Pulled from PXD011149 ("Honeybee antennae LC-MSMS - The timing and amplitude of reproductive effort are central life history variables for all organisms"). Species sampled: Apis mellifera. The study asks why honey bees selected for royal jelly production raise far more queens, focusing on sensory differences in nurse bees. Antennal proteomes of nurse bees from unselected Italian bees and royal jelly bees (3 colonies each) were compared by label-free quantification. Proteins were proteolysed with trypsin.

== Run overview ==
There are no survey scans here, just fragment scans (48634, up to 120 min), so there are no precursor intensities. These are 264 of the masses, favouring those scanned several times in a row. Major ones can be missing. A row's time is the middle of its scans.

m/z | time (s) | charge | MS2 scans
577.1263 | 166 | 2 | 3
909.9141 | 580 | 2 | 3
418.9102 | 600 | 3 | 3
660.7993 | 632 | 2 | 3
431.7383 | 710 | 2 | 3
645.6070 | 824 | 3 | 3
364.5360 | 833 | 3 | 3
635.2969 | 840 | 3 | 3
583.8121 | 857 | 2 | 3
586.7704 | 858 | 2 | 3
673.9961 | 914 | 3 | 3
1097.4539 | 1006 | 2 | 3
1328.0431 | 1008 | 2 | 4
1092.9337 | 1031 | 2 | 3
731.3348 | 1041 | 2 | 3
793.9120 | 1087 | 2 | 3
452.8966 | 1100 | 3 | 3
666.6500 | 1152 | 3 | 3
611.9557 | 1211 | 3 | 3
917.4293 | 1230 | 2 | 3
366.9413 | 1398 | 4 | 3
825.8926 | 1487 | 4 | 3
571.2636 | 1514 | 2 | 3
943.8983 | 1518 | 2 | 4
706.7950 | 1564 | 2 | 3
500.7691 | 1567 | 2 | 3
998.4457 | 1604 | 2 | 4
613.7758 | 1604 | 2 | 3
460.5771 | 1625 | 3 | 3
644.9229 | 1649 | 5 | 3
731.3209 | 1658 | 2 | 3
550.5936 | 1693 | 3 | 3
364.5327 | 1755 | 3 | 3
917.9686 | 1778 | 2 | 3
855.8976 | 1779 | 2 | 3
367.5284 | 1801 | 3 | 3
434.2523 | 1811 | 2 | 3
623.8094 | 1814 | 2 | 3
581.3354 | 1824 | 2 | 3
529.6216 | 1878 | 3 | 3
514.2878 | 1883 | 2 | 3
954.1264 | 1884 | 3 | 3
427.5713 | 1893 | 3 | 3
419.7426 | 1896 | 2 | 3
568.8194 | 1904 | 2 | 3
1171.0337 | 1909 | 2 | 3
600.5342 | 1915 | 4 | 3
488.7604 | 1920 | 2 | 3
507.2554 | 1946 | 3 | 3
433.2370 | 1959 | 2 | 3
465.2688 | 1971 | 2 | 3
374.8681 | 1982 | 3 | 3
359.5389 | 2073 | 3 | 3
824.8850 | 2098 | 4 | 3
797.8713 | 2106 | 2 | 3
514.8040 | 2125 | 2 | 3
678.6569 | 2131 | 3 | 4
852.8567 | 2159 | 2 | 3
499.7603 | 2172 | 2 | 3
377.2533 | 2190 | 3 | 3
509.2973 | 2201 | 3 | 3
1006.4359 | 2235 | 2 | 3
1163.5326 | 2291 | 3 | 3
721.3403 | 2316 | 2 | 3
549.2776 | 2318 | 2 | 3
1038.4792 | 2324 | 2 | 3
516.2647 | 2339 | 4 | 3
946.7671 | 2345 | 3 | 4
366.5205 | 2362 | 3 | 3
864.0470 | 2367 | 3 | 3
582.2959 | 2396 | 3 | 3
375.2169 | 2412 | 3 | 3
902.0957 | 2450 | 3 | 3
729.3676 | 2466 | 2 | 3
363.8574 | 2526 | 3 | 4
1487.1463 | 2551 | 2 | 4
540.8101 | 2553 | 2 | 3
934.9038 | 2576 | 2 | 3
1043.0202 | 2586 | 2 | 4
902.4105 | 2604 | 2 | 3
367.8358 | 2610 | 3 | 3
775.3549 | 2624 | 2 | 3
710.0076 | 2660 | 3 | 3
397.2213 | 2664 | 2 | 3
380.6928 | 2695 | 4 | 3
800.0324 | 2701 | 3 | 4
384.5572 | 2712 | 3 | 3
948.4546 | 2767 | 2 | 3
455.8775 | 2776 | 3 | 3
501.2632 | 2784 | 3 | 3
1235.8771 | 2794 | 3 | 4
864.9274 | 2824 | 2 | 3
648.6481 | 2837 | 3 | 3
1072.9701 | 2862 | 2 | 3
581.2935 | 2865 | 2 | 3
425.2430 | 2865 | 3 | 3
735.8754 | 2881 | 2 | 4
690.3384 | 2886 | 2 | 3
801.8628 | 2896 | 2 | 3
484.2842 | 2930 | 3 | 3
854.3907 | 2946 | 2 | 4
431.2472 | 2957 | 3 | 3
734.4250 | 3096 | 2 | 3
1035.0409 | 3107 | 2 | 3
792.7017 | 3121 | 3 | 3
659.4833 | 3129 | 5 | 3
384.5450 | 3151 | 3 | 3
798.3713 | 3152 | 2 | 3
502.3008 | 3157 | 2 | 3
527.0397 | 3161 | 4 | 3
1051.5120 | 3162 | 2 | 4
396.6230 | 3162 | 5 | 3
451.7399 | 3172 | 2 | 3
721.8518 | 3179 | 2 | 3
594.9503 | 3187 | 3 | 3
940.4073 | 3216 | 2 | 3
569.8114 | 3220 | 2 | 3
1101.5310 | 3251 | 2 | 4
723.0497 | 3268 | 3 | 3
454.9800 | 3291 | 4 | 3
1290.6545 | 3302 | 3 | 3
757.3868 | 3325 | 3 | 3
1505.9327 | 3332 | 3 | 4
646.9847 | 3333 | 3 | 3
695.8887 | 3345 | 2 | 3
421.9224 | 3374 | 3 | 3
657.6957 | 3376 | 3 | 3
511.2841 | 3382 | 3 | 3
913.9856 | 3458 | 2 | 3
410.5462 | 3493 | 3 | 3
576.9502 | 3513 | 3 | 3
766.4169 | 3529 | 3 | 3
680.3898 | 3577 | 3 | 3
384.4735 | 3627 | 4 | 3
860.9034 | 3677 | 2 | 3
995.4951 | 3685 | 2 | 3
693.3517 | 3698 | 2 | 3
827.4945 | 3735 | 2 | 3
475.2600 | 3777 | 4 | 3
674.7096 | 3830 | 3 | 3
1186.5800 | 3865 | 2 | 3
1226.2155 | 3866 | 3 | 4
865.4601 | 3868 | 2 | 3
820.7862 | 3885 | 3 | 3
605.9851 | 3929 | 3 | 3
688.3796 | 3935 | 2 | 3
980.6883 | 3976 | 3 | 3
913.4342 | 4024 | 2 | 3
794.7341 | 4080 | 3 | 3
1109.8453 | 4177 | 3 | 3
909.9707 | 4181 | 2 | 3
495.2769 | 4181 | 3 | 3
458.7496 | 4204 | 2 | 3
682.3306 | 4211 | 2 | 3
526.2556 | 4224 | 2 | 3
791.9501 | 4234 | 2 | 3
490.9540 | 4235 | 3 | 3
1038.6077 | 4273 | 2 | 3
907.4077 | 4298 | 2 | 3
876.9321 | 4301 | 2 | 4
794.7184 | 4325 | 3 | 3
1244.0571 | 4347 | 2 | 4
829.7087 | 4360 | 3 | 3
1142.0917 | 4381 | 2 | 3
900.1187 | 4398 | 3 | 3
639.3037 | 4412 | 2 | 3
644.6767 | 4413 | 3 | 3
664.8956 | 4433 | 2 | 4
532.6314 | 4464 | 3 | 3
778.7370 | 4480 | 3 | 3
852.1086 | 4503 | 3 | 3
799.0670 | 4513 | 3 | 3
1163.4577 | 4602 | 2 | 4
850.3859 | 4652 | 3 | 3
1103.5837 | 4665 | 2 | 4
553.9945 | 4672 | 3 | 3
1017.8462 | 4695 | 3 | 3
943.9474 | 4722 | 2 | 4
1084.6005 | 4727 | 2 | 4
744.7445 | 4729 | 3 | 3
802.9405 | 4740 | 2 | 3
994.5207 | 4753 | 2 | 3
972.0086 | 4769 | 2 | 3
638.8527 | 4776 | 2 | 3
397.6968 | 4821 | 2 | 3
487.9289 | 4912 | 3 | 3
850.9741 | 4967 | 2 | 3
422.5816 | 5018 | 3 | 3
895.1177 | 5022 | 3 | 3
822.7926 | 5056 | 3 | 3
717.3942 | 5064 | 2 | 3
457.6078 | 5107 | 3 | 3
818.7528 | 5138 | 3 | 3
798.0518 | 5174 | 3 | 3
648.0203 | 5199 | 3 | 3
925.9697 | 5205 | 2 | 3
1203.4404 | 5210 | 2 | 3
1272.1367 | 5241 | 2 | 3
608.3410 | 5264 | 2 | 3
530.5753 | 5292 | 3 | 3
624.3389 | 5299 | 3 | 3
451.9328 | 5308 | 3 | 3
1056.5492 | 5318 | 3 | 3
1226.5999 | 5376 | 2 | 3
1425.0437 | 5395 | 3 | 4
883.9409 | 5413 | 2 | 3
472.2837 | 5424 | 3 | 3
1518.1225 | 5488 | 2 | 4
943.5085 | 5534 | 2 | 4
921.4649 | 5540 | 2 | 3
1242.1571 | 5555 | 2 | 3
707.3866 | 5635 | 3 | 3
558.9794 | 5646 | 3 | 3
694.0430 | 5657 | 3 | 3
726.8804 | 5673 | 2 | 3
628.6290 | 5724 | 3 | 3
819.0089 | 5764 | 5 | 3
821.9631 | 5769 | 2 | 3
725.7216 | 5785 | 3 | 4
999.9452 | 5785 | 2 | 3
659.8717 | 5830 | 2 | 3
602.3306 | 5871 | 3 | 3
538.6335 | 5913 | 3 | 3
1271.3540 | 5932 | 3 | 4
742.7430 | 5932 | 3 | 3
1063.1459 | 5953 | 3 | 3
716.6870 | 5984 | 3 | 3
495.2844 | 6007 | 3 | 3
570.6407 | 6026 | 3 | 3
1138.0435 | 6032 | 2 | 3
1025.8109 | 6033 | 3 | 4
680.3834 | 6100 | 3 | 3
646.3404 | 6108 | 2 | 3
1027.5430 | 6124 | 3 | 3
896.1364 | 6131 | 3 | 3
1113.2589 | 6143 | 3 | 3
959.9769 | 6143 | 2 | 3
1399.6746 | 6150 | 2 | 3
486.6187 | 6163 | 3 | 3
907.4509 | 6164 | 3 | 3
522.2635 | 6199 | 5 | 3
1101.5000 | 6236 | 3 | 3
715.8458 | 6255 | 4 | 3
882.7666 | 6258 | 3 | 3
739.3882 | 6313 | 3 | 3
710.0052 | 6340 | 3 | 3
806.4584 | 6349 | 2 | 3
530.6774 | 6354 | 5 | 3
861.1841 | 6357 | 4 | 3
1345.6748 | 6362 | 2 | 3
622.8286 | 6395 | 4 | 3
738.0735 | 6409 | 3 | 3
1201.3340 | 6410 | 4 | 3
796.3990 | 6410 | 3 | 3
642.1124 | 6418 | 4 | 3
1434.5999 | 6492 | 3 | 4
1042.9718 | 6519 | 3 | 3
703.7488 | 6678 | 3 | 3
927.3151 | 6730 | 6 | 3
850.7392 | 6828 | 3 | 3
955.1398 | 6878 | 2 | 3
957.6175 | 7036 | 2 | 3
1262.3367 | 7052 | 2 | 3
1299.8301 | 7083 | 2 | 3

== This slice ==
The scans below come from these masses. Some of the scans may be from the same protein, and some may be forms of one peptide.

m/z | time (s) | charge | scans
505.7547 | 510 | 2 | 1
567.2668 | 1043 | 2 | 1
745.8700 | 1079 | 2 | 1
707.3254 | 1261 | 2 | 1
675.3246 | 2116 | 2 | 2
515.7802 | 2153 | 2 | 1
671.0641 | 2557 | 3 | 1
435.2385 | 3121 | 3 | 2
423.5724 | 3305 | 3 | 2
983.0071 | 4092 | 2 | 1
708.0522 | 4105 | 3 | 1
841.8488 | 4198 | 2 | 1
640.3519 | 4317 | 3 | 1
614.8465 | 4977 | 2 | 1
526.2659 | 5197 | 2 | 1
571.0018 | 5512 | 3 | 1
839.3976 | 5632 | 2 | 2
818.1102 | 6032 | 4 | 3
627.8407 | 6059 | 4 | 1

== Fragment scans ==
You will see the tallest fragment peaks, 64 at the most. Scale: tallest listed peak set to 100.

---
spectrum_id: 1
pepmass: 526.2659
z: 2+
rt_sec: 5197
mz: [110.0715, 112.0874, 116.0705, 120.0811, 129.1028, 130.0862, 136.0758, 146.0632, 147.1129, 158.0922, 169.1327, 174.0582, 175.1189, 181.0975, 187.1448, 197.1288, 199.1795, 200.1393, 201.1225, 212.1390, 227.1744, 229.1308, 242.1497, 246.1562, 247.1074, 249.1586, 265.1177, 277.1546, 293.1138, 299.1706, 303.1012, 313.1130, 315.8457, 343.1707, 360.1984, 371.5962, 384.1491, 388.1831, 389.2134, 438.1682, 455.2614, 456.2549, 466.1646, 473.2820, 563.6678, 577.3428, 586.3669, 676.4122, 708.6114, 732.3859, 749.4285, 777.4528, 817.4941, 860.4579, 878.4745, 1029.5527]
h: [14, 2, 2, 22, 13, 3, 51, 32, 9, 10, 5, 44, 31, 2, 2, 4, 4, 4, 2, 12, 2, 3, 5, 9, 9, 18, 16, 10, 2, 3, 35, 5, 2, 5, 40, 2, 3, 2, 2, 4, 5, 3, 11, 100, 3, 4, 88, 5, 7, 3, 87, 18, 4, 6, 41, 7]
Best hit: (+42.01)-MEYLLNAR, 0.99
Ion assignments:
- imm(R-NH3), 112.0874
- imm(Y), 136.0758
- a1+, 146.0632
- y1-NH3+, 158.0922
- b1+, 174.0582
- y1+, 175.1189
- internal LL-CO, 199.1795
- internal LL, 227.1744
- y2-NH3+, 229.1308
- y2+, 246.1562
- internal YL-CO, 249.1586
- internal EY-CO, 265.1177
- internal YL, 277.1546
- internal EY, 293.1138
- internal LNA, 299.1706
- b2+, 303.1012
- y3-NH3+, 343.1707
- y3+, 360.1984
- a3+, 438.1682
- y4-NH3+, 456.2549
- b3+, 466.1646
- y4+, 473.2820
- y5+, 586.3669
- y6+, 749.4285
- y7-H2O+, 860.4579
- y7+, 878.4745

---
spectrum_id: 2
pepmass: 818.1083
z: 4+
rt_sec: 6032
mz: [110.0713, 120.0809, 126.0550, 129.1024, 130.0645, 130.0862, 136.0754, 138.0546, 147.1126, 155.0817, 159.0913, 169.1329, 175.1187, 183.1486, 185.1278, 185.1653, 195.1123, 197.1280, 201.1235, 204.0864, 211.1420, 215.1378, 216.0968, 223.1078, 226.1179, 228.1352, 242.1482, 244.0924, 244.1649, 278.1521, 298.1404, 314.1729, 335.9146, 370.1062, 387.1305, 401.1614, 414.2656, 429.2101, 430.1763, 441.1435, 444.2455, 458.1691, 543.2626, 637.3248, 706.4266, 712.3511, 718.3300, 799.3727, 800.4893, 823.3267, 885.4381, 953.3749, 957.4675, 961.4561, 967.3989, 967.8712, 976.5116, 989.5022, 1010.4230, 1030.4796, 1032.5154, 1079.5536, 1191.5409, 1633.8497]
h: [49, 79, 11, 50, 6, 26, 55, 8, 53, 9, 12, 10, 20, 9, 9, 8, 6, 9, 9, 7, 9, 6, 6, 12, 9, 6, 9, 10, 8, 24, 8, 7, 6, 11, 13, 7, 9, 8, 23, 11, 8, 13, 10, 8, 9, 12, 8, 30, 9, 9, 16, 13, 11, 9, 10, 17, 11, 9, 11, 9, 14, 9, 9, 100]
Best hit: none found

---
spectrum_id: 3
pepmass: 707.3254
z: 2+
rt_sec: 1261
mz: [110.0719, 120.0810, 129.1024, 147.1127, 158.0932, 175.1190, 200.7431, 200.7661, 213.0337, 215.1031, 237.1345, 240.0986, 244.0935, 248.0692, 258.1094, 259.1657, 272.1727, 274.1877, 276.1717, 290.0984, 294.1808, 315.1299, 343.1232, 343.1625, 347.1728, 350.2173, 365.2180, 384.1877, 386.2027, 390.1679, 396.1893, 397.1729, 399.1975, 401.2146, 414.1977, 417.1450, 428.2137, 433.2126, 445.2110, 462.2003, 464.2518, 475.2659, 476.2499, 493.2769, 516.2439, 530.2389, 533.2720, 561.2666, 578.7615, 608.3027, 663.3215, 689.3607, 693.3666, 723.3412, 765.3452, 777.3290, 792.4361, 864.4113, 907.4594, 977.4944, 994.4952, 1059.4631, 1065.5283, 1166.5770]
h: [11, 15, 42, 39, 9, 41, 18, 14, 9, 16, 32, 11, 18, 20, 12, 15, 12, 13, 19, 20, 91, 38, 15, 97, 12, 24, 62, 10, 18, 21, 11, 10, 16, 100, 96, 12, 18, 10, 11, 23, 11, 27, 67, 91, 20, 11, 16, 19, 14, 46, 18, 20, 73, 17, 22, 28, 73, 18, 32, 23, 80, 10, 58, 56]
Best hit: SC(+57.02)TASDVGQYVAR, 0.99
Ion assignments:
- y1-NH3+, 158.0932
- y1+, 175.1190
- b2+, 248.0692
- y10++, 533.2720
- y6+, 693.3666
- y7+, 792.4361
- y8+, 907.4594
- y9+, 994.4952
- y10+, 1065.5283
- y11+, 1166.5770

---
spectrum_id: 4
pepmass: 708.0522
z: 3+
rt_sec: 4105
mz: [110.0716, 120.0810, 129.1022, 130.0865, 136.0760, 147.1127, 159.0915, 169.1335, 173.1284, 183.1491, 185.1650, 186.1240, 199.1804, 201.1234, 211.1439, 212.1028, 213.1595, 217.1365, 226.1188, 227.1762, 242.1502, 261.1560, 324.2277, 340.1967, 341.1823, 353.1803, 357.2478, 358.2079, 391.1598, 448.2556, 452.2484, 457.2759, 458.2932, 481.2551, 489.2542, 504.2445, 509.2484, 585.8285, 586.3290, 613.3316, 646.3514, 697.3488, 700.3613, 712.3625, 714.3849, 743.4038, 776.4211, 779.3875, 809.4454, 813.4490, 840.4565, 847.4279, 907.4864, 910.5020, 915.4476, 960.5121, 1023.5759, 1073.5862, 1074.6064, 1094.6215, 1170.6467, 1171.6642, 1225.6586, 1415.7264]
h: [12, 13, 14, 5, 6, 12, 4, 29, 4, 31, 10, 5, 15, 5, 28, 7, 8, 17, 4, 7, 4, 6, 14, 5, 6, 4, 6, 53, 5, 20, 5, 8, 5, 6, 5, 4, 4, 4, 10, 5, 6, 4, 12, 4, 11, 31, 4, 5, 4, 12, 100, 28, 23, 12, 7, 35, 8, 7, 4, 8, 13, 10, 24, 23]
Best hit: ILQEAQNVMALTHVDTPLK selected as M+1, 0.98
Ion assignments:
- imm(H), 110.0716
- y1-H2O+, 129.1022
- y1-NH3+, 130.0865
- y1+, 147.1127
- a2+, 199.1804
- b2+, 227.1762
- y3+, 357.2478
- y4+, 458.2932
- y11++, 613.3316
- y7+, 809.4454
- y8+, 910.5020
- y9+, 1023.5759
- y10+, 1094.6215
- y11+, 1225.6586

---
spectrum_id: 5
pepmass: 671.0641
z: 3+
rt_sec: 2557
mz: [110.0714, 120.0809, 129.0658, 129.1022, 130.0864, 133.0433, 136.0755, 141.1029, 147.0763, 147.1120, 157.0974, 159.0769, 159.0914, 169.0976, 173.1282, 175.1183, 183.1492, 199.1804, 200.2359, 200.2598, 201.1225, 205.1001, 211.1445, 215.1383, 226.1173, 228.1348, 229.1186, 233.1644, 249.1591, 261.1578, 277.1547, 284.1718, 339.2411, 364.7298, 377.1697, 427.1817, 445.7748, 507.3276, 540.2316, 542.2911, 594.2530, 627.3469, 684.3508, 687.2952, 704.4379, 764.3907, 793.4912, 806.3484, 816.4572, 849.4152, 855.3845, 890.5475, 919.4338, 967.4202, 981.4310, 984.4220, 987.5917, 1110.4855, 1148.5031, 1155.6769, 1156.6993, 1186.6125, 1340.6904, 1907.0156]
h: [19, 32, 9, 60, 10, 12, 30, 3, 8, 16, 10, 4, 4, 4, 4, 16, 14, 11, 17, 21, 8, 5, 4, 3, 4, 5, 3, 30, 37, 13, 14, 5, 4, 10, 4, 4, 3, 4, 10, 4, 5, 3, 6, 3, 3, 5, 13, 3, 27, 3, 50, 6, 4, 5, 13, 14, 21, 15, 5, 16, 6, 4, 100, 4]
Best hit: FIEQPLKPAPPPIVTVHK, 0.90
Ion assignments:
- imm(H), 110.0714
- imm(F), 120.0809
- y1-H2O+, 129.1022
- y1-NH3+, 130.0864
- y1+, 147.1120
- a2+, 233.1644
- b2+, 261.1578
- y2+, 284.1718
- y8++, 445.7748
- internal PLKPA, 507.3276
- y7+, 793.4912
- y8+, 890.5475
- y9+, 987.5917
- y11+, 1155.6769

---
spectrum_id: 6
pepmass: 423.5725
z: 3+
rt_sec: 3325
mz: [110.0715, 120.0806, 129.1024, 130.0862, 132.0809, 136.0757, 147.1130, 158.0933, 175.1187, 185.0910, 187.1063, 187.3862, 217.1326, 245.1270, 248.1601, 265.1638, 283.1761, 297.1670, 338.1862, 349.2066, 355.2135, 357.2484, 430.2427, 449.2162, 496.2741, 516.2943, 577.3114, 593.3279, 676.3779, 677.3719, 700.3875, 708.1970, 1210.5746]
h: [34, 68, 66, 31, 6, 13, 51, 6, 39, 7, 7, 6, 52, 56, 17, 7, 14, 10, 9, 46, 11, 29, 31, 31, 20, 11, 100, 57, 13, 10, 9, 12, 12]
Best hit: KPFFGVPFTTK, 0.99
Ion assignments:
- imm(F), 120.0806
- y1-H2O+, 129.1024
- y1-NH3+, 130.0862
- y1+, 147.1130
- internal PF-CO, 217.1326
- internal PF, 245.1270
- y2+, 248.1601
- y5++, 297.1670
- y6-NH3++, 338.1862
- y3+, 349.2066
- b3-H2O+, 355.2135
- internal PFFG, 449.2162
- y4+, 496.2741
- b5+, 577.3114
- y5+, 593.3279
- b6+, 676.3779

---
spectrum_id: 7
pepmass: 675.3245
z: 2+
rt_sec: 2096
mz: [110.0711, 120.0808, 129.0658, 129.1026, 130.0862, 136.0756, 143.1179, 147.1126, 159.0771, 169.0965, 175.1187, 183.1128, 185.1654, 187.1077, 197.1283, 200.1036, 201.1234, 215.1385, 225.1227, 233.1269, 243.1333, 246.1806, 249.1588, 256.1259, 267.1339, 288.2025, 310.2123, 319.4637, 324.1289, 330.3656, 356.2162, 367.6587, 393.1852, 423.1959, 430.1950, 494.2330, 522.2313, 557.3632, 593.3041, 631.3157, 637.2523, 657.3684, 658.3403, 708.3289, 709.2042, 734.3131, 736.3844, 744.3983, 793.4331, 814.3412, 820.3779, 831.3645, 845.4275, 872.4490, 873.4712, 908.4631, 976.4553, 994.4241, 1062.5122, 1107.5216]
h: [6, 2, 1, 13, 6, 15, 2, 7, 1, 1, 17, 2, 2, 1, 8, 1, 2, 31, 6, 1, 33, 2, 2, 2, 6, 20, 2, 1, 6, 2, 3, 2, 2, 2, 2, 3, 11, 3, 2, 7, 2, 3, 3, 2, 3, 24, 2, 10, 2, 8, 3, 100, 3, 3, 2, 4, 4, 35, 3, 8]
Best hit: ELIYPPDESMR, 0.99
Ion assignments:
- imm(Y), 136.0756
- y1+, 175.1187
- a2+, 215.1385
- b2-H2O+, 225.1227
- b2+, 243.1333
- b3+, 356.2162
- y6++, 367.6587
- y3+, 393.1852
- y4+, 522.2313
- y5+, 637.2523
- y6+, 734.3131
- y7-NH3+, 814.3412
- y7+, 831.3645
- y8+, 994.4241
- y9+, 1107.5216
Likely also present: DAHVAVDSENLQLQQAER [z=3] - b3+ 324.1289, b4+ 423.1959, b5+ 494.2330, b6+ 593.3041, y5+ 631.3157, b7+ 708.3289, y6+ 744.3983, y7+ 872.4490

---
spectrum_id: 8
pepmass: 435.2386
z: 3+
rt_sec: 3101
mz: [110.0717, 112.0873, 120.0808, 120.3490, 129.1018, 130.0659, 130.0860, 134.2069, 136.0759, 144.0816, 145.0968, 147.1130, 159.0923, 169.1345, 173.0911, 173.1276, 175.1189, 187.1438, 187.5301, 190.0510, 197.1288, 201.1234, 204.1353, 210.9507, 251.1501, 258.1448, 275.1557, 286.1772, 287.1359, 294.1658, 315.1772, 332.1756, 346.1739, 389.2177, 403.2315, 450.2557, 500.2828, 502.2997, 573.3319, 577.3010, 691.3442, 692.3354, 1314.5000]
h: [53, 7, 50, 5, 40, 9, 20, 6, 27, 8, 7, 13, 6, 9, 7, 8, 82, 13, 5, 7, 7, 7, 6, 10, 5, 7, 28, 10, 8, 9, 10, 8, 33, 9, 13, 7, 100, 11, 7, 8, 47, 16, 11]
Best hit: HRPWNLPVER, 0.99
Ion assignments:
- imm(H), 110.0717
- imm(R-NH3), 112.0873
- imm(W), 159.0923
- internal PV-CO, 169.1345
- y1+, 175.1189
- internal PV, 197.1288
- y2-NH3+, 287.1359
- b2+, 294.1658
- b5++, 346.1739
- y3+, 403.2315
- y4+, 500.2828
- b4+, 577.3010
- b5+, 691.3442

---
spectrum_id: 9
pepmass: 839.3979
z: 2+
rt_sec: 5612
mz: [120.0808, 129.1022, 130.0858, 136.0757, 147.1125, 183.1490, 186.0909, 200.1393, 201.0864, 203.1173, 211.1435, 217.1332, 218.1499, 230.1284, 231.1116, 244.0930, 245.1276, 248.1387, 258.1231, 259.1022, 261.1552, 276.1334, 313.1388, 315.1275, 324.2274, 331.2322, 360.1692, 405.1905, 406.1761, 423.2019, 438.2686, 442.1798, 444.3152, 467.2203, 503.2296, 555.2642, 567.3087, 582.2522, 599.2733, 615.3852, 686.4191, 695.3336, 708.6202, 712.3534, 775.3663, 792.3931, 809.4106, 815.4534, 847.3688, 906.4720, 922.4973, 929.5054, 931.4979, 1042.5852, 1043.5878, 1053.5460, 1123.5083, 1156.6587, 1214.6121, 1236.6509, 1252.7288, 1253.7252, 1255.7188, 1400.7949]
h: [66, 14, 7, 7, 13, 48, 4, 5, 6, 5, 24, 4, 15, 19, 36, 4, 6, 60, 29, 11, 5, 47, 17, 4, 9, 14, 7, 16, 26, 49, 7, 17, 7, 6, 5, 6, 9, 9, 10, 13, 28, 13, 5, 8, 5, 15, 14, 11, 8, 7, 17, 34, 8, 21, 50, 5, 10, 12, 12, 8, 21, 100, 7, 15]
Best hit: none found
Some peaks fit a peptide that may have been co-isolated: QFFPILNEAGNILAK [z=2] - y1+ 147.1125, y2+ 218.1499, b2+ 276.1334, y3+ 331.2322, b3+ 423.2019, y4+ 444.3152, y6+ 615.3852, y7+ 686.4191, y9+ 929.5054, y10+ 1042.5852, y12+ 1252.7288

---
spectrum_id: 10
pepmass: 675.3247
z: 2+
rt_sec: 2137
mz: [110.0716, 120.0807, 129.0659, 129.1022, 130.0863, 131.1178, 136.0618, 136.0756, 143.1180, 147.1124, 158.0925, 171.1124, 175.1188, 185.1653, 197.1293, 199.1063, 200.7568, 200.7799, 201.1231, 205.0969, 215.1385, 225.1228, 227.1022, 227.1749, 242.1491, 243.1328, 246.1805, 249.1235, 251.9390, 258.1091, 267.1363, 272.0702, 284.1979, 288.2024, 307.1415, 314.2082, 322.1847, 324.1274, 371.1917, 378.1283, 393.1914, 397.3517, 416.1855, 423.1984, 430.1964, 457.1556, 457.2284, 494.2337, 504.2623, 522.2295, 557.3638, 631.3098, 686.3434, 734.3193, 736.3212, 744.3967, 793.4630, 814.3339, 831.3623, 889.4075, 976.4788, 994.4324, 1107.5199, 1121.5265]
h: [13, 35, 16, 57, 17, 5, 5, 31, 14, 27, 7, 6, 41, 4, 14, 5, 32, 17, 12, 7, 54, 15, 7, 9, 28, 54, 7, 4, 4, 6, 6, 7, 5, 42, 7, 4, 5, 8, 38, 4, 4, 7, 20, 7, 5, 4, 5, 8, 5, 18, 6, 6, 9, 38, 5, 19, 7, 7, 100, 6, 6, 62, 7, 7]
Same precursor as scan 7. Recurring here: that scan's b2+, y1+, y3+, y4+, y6+, y7+, y8+ and y9+.
Best hit: ELIYPPDESMR, 0.99
Ion assignments:
- imm(Y), 136.0756
- y1-NH3+, 158.0925
- y1+, 175.1188
- a2+, 215.1385
- b2-H2O+, 225.1228
- internal LI, 227.1749
- b2+, 243.1328
- y3+, 393.1914
- y7++, 416.1855
- y4+, 522.2295
- y6+, 734.3193
- y7-NH3+, 814.3339
- y7+, 831.3623
- y8+, 994.4324
- y9+, 1107.5199

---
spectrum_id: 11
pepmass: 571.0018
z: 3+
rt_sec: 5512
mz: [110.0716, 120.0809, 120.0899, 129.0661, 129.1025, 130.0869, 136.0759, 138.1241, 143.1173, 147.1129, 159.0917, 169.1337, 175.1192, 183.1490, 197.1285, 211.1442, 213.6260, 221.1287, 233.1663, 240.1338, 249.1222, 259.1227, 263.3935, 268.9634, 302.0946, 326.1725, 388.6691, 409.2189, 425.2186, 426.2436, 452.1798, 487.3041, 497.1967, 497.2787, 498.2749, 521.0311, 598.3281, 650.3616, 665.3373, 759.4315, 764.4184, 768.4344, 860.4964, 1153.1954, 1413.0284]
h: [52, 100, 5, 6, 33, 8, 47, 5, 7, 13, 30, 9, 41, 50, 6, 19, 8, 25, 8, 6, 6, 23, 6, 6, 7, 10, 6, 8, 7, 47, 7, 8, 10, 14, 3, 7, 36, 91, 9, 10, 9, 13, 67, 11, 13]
Best hit: TKPVVSFIAGITAPPGR, 0.90
Ion assignments:
- imm(F), 120.0809
- y1+, 175.1192
- y4++, 213.6260
- y4-NH3+, 409.2189
- y4+, 426.2436
- y5+, 497.2787
- y6+, 598.3281
- b7+, 759.4315
- y8+, 768.4344

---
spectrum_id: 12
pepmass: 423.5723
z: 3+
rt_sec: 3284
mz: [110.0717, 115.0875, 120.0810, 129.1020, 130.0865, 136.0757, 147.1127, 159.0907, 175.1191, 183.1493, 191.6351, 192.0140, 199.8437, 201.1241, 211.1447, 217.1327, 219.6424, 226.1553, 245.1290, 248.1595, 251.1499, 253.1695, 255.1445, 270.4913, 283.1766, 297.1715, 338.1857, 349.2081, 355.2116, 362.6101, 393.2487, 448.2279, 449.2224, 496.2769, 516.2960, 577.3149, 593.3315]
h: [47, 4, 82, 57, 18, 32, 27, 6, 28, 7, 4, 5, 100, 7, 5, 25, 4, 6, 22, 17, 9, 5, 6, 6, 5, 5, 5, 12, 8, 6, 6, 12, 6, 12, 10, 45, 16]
Same precursor as scan 6. Recurring here: that scan's b5+, y1+, y2+, y3+, y4+, y5+ and y5++.
Best hit: KPFFGVPFTTK, 0.99
Ion assignments:
- imm(F), 120.0810
- y1-H2O+, 129.1020
- y1-NH3+, 130.0865
- y1+, 147.1127
- b2+, 226.1553
- y2+, 248.1595
- y5++, 297.1715
- y6-NH3++, 338.1857
- y3+, 349.2081
- b3-H2O+, 355.2116
- internal PFFG, 449.2224
- y4+, 496.2769
- b5+, 577.3149
- y5+, 593.3315

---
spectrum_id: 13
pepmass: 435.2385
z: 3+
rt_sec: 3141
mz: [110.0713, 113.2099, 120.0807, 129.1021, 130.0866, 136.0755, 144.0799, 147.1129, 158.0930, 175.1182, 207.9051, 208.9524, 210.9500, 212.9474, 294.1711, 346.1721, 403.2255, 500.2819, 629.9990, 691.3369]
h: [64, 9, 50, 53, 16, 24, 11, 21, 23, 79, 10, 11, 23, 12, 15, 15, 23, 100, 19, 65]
The same precursor as scan 8. Shared peaks include that scan's b2+, b5+, b5++, y1+, y3+ and y4+.
Best hit: HRPWNLPVER, 0.99
Ion assignments:
- imm(H), 110.0713
- y1-NH3+, 158.0930
- y1+, 175.1182
- b2+, 294.1711
- b5++, 346.1721
- y3+, 403.2255
- y4+, 500.2819
- b5+, 691.3369

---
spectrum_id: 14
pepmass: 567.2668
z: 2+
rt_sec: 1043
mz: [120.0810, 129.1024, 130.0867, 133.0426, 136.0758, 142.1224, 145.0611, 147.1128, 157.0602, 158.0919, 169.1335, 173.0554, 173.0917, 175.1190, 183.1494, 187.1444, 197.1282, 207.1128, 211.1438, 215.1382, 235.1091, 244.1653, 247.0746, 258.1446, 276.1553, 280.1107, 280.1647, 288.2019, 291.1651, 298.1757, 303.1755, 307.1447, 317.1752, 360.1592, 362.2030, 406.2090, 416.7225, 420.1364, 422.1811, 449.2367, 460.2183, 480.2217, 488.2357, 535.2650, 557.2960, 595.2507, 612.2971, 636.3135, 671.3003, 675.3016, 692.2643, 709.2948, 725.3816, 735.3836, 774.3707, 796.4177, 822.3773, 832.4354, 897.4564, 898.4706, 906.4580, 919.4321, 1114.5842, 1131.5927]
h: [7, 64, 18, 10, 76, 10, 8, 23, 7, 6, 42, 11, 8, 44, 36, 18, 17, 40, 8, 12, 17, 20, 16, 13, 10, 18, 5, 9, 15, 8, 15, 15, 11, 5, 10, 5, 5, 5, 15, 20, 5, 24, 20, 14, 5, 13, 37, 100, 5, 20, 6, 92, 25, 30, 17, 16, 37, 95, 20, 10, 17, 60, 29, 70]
Best hit: DGEPVTLSC(+57.02)R, 0.99
Ion assignments:
- imm(C(cam)), 133.0426
- a2+, 145.0611
- y1-NH3+, 158.0919
- b2+, 173.0554
- y1+, 175.1190
- internal PVT-H2O, 280.1647
- internal PVT, 298.1757
- y7++, 416.7225
- y3+, 422.1811
- y4+, 535.2650
- y5+, 636.3135
- y6+, 735.3836
- y7+, 832.4354
Likely also present: LTPINDSSMR [z=2] - b2+ 215.1382, y4+ 480.2217, y5+ 595.2507, y6+ 709.2948, y7+ 822.3773, y8+ 919.4321

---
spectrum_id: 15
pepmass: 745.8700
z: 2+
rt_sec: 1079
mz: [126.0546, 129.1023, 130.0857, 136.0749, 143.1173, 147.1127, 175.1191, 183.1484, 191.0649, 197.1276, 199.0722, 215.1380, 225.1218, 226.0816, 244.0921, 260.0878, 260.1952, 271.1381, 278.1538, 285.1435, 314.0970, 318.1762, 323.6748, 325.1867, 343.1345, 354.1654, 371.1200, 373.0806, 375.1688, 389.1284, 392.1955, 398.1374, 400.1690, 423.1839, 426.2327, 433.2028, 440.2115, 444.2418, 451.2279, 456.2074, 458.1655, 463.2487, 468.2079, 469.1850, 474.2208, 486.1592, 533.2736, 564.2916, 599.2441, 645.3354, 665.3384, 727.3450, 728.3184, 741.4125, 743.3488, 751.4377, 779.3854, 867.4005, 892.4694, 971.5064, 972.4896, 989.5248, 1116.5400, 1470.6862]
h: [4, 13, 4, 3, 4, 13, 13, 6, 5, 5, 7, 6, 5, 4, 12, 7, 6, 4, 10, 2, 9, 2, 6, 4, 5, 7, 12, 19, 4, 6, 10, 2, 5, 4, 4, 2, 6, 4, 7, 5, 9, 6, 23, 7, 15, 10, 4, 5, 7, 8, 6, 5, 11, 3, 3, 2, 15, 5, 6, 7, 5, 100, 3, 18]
Best hit: ESDGIPINTTSQTK, 0.99
Ion assignments:
- y1-H2O+, 129.1023
- y1-NH3+, 130.0857
- y1+, 147.1127
- b2-H2O+, 199.0722
- internal SDG, 260.0878
- b3-H2O+, 314.0970
- internal PIN, 325.1867
- b4-H2O+, 371.1200
- b4+, 389.1284
- internal PINT, 426.2327
- y4+, 463.2487
- y5+, 564.2916
- y6+, 665.3384
- y7+, 779.3854
- y8+, 892.4694
- y9-H2O+, 971.5064
- y9-NH3+, 972.4896
- y9+, 989.5248

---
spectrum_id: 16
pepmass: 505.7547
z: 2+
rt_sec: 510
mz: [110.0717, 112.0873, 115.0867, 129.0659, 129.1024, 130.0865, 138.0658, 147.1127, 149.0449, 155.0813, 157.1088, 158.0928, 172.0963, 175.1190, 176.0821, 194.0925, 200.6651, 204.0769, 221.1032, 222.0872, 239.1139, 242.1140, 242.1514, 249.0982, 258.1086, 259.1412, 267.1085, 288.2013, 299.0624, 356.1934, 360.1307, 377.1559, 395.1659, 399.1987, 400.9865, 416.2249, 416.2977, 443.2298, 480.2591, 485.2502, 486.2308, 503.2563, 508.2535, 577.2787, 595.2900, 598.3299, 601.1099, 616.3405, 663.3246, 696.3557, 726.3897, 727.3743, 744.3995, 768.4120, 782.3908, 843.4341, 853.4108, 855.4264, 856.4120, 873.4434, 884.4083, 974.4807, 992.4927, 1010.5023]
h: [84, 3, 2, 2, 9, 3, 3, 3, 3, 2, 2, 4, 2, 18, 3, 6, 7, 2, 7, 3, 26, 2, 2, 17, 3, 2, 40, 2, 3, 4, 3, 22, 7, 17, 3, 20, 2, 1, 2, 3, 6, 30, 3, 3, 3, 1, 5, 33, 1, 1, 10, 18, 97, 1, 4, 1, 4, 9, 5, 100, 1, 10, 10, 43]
Best hit: HEQISPGSR, 0.99
Ion assignments:
- imm(H), 110.0717
- imm(R-NH3), 112.0873
- internal PG, 155.0813
- y1-H2O+, 157.1088
- y1-NH3+, 158.0928
- y1+, 175.1190
- a2+, 239.1139
- internal SPG, 242.1140
- internal QI, 242.1514
- b2-H2O+, 249.0982
- internal EQ, 258.1086
- b2+, 267.1085
- b3-H2O+, 377.1559
- b3+, 395.1659
- y4-NH3+, 399.1987
- y4+, 416.2249
- a4+, 480.2591
- y5-H2O+, 485.2502
- y5-NH3+, 486.2308
- y5+, 503.2563
- b4+, 508.2535
- y6-H2O+, 598.3299
- y6+, 616.3405
- y7-H2O+, 726.3897
- y7-NH3+, 727.3743
- y7+, 744.3995
- y8-H2O+, 855.4264
- y8-NH3+, 856.4120
- y8+, 873.4434
- p+, 1010.5023

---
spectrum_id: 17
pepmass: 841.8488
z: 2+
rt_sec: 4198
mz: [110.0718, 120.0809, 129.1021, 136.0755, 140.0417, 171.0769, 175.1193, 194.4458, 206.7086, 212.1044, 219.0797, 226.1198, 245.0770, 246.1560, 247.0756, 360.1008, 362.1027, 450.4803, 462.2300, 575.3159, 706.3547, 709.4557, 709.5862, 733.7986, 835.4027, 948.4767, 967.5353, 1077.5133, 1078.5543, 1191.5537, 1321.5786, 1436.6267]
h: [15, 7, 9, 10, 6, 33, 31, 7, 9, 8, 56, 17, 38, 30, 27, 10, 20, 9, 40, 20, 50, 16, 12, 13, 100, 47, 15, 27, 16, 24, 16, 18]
Best hit: DMDEDELEMLSEAR, 0.99
Ion assignments:
- y1+, 175.1193
- a2+, 219.0797
- internal DE, 245.0770
- y2+, 246.1560
- b2+, 247.0756
- b3+, 362.1027
- y4+, 462.2300
- y5+, 575.3159
- y6+, 706.3547
- y7+, 835.4027
- y8+, 948.4767
- y9+, 1077.5133
- y11+, 1321.5786
- y12+, 1436.6267

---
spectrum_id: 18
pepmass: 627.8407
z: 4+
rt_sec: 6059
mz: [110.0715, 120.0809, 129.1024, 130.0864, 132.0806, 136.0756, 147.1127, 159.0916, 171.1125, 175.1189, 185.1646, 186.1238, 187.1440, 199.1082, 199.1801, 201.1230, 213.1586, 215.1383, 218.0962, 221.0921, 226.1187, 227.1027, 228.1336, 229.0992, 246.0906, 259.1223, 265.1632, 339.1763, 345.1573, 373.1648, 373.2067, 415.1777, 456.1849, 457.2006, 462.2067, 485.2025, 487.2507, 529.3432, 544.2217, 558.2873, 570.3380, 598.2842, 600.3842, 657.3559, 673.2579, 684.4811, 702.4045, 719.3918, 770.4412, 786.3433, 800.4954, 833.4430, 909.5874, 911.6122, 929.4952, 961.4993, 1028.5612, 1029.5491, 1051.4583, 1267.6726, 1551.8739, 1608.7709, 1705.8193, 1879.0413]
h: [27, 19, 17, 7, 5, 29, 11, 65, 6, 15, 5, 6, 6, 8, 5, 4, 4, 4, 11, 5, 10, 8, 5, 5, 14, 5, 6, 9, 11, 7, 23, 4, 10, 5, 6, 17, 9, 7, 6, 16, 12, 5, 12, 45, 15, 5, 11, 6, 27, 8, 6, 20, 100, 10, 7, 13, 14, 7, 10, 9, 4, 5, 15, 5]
Best hit: YGNPTPSQILGLHFDVAKPGQLR, 0.90
Ion assignments:
- imm(H), 110.0715
- imm(F), 120.0809
- imm(Y), 136.0756
- y1+, 175.1189
- b2+, 221.0921
- y5+, 570.3380
- y13++, 719.3918
- b18-NH3++, 961.4993
- y11+, 1267.6726
- y17+, 1879.0413

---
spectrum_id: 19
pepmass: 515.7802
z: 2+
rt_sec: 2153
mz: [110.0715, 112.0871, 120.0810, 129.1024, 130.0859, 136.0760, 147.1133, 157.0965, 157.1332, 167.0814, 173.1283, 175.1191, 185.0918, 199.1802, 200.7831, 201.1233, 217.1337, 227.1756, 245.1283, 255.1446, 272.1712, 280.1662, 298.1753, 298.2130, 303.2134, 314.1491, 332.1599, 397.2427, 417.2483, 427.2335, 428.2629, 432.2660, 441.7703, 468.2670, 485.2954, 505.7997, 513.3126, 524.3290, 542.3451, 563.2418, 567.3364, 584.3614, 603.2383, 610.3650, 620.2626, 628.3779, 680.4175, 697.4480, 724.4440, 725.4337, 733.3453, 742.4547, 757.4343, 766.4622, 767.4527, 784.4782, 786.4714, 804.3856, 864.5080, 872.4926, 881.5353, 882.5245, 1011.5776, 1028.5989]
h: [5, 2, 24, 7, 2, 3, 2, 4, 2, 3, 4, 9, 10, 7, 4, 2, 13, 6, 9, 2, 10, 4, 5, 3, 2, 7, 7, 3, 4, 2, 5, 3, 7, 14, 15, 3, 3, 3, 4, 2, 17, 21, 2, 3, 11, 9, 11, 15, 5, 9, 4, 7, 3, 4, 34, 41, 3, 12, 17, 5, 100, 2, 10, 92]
Best hit: LLAIGPMC(+57.02)R, 0.90
Ion assignments:
- imm(R-NH3), 112.0871
- y1+, 175.1191
- a2+, 199.1802
- b2+, 227.1756
- b3+, 298.2130
- y4+, 563.2418
- y5-NH3+, 603.2383
- y5+, 620.2626
- y6+, 733.3453
- y7+, 804.3856

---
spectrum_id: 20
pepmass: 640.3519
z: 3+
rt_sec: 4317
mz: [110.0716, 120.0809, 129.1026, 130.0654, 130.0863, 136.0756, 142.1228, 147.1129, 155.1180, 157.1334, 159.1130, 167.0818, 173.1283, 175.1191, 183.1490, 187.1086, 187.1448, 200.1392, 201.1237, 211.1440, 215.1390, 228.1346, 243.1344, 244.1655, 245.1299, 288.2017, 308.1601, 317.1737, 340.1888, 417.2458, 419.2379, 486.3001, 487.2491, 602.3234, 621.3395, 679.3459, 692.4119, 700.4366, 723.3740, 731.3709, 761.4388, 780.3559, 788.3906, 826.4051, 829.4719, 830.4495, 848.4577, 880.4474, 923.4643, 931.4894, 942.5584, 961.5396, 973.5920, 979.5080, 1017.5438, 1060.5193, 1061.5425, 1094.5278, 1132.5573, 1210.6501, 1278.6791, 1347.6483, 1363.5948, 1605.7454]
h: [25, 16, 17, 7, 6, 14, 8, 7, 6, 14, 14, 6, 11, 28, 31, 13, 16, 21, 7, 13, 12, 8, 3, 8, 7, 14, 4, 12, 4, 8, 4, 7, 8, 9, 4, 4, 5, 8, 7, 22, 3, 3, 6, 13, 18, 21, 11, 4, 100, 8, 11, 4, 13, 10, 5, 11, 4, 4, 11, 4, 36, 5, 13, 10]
Best hit: NPLSPSLMHLETIPTIR, 0.90
Ion assignments:
- imm(H), 110.0716
- y1+, 175.1191
- y2+, 288.2017
- b3-NH3+, 308.1601
- y4+, 486.3001
- y6+, 700.4366
- y7+, 829.4719
- y8+, 942.5584
- y10+, 1210.6501
Likely also present: ITPLEAC(+57.02)AHPFFDELR [z=3] - b2+ 215.1390, y3+ 417.2458, y6+ 826.4051, y7+ 923.4643, y8+ 1060.5193

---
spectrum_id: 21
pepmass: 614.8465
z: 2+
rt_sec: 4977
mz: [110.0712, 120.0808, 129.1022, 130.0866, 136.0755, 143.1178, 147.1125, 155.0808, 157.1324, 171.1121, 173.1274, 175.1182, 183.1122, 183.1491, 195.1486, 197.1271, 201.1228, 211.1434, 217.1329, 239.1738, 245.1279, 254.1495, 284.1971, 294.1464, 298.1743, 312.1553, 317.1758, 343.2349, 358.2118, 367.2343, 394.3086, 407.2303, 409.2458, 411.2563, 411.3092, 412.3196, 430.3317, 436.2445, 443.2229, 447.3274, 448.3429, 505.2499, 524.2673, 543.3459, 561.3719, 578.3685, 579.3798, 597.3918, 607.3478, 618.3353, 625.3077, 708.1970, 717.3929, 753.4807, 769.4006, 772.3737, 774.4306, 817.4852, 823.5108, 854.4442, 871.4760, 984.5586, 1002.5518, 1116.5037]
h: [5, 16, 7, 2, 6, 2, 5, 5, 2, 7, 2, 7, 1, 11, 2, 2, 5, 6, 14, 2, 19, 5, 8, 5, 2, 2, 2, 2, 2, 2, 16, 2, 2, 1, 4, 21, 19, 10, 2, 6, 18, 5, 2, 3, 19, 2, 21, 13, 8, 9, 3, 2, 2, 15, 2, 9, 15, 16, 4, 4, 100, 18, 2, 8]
Best hit: FPLPGVLSGWR, 0.99
Ion assignments:
- imm(F), 120.0808
- internal PG, 155.0808
- internal LS-CO, 173.1274
- y1+, 175.1182
- internal LS-H2O, 183.1122
- internal PL-CO, 183.1491
- internal LS, 201.1228
- internal PL, 211.1434
- a2+, 217.1329
- b2+, 245.1279
- internal PGV, 254.1495
- b3+, 358.2118
- internal LPGV, 367.2343
- y8++, 436.2445
- y4+, 505.2499
- y5+, 618.3353
- y7+, 774.4306
- y8-NH3+, 854.4442
- y8+, 871.4760
- y9+, 984.5586

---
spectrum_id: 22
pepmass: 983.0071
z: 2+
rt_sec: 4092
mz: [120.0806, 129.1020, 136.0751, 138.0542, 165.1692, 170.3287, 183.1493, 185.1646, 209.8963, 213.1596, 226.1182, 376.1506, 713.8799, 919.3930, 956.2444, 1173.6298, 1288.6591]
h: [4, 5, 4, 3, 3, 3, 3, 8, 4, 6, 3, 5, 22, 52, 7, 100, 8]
Best hit: IVEYTADPINGFNAVVSR, 0.60; alternatively none of these, 0.40
Ion assignments:
- imm(F), 120.0806
- imm(Y), 136.0751
- a2+, 185.1646
- b2+, 213.1596
- y11+, 1173.6298
- y12+, 1288.6591

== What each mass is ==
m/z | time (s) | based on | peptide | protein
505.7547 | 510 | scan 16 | HEQISPGSR | Neuroligin-4, Y-linked isoform X1 (A0A7M7R858)
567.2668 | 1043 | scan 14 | DGEPVTLSC(+57.02)R | non-specific serine/threonine protein kinase (A0A7M7KXL5)
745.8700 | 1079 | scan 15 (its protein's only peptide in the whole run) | ESDGIPINTTSQTK | Uncharacterized protein (A0A7M7R2M2) (rests on one peptide)
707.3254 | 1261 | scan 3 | SC(+57.02)TASDVGQYVAR | non-specific serine/threonine protein kinase (A0A7M7KXL5)
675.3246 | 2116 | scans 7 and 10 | ELIYPPDESMR | non-specific serine/threonine protein kinase (A0A7M7KXL5)
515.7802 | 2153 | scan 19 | LLAIGPMC(+57.02)R | Fatty-acid amide hydrolase 2-B (A0A7M7R2S6)
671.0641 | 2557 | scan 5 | FIEQPLKPAPPPIVTVHK | non-specific serine/threonine protein kinase (A0A7M7KXL5)
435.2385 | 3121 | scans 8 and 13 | HRPWNLPVER | Neuroligin-4, Y-linked isoform X1 (A0A7M7R858)
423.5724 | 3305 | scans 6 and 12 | KPFFGVPFTTK | Fatty-acid amide hydrolase 2-B (A0A7M7R2S6)
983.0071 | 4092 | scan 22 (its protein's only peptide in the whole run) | IVEYTADPINGFNAVVSR (uncertain) | Cuticular protein 3 precursor (A0A7M6UEH4), if the peptide is right (rests on one peptide)
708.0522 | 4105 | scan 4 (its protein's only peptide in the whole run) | ILQEAQNVMALTHVDTPLK selected as M+1 | Cell division cycle 5-like protein (A0A7M7RAG4) (rests on one peptide)
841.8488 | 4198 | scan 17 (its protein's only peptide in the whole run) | DMDEDELEMLSEAR | Cell division cycle 5-like protein (A0A7M7RAG4) (rests on one peptide)
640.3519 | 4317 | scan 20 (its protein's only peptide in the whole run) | NPLSPSLMHLETIPTIR | Delta(14)-sterol reductase isoform X1 (A0A7M7L923) (rests on one peptide)
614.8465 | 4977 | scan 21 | FPLPGVLSGWR | Neuroligin-4, Y-linked isoform X1 (A0A7M7R858)
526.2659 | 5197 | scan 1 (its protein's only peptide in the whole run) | (+42.01)-MEYLLNAR | UTP--glucose-1-phosphate uridylyltransferase (A0A7M7LSM6) (rests on one peptide)
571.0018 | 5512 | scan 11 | TKPVVSFIAGITAPPGR | Succinate--CoA ligase [ADP/GDP-forming] subunit alpha, mitochondrial (A0A7M7R8B3)
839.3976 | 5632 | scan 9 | unknown | -
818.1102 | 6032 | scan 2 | unknown | -
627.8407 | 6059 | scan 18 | YGNPTPSQILGLHFDVAKPGQLR | Neuroligin-4, Y-linked isoform X1 (A0A7M7R858)

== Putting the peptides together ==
- Scans 3, 5, 7, 10 and 14: 4 peptides of non-specific serine/threonine protein kinase (LOC409821, A0A7M7KXL5). These scans cover residues 9169-9186, 9250-9260, 9381-9390 and 9529-9541 of its 9562 residues.
- Scans 4 and 17: 2 peptides of Cell division cycle 5-like protein (LOC552527, A0A7M7RAG4). These scans cover residues 143-156 and 356-374 of its 781 residues.
- Scans 6, 12 and 19: 2 peptides of Fatty-acid amide hydrolase 2-B (LOC408742, A0A7M7R2S6). These scans cover residues 127-137 and 273-281 of its 536 residues.
- Scans 8, 13, 16, 18 and 21: 4 peptides of Neuroligin-4, Y-linked isoform X1 (LOC413260, A0A7M7R858). These scans cover residues 27-35, 94-104, 146-155 and 634-656 of its 863 residues.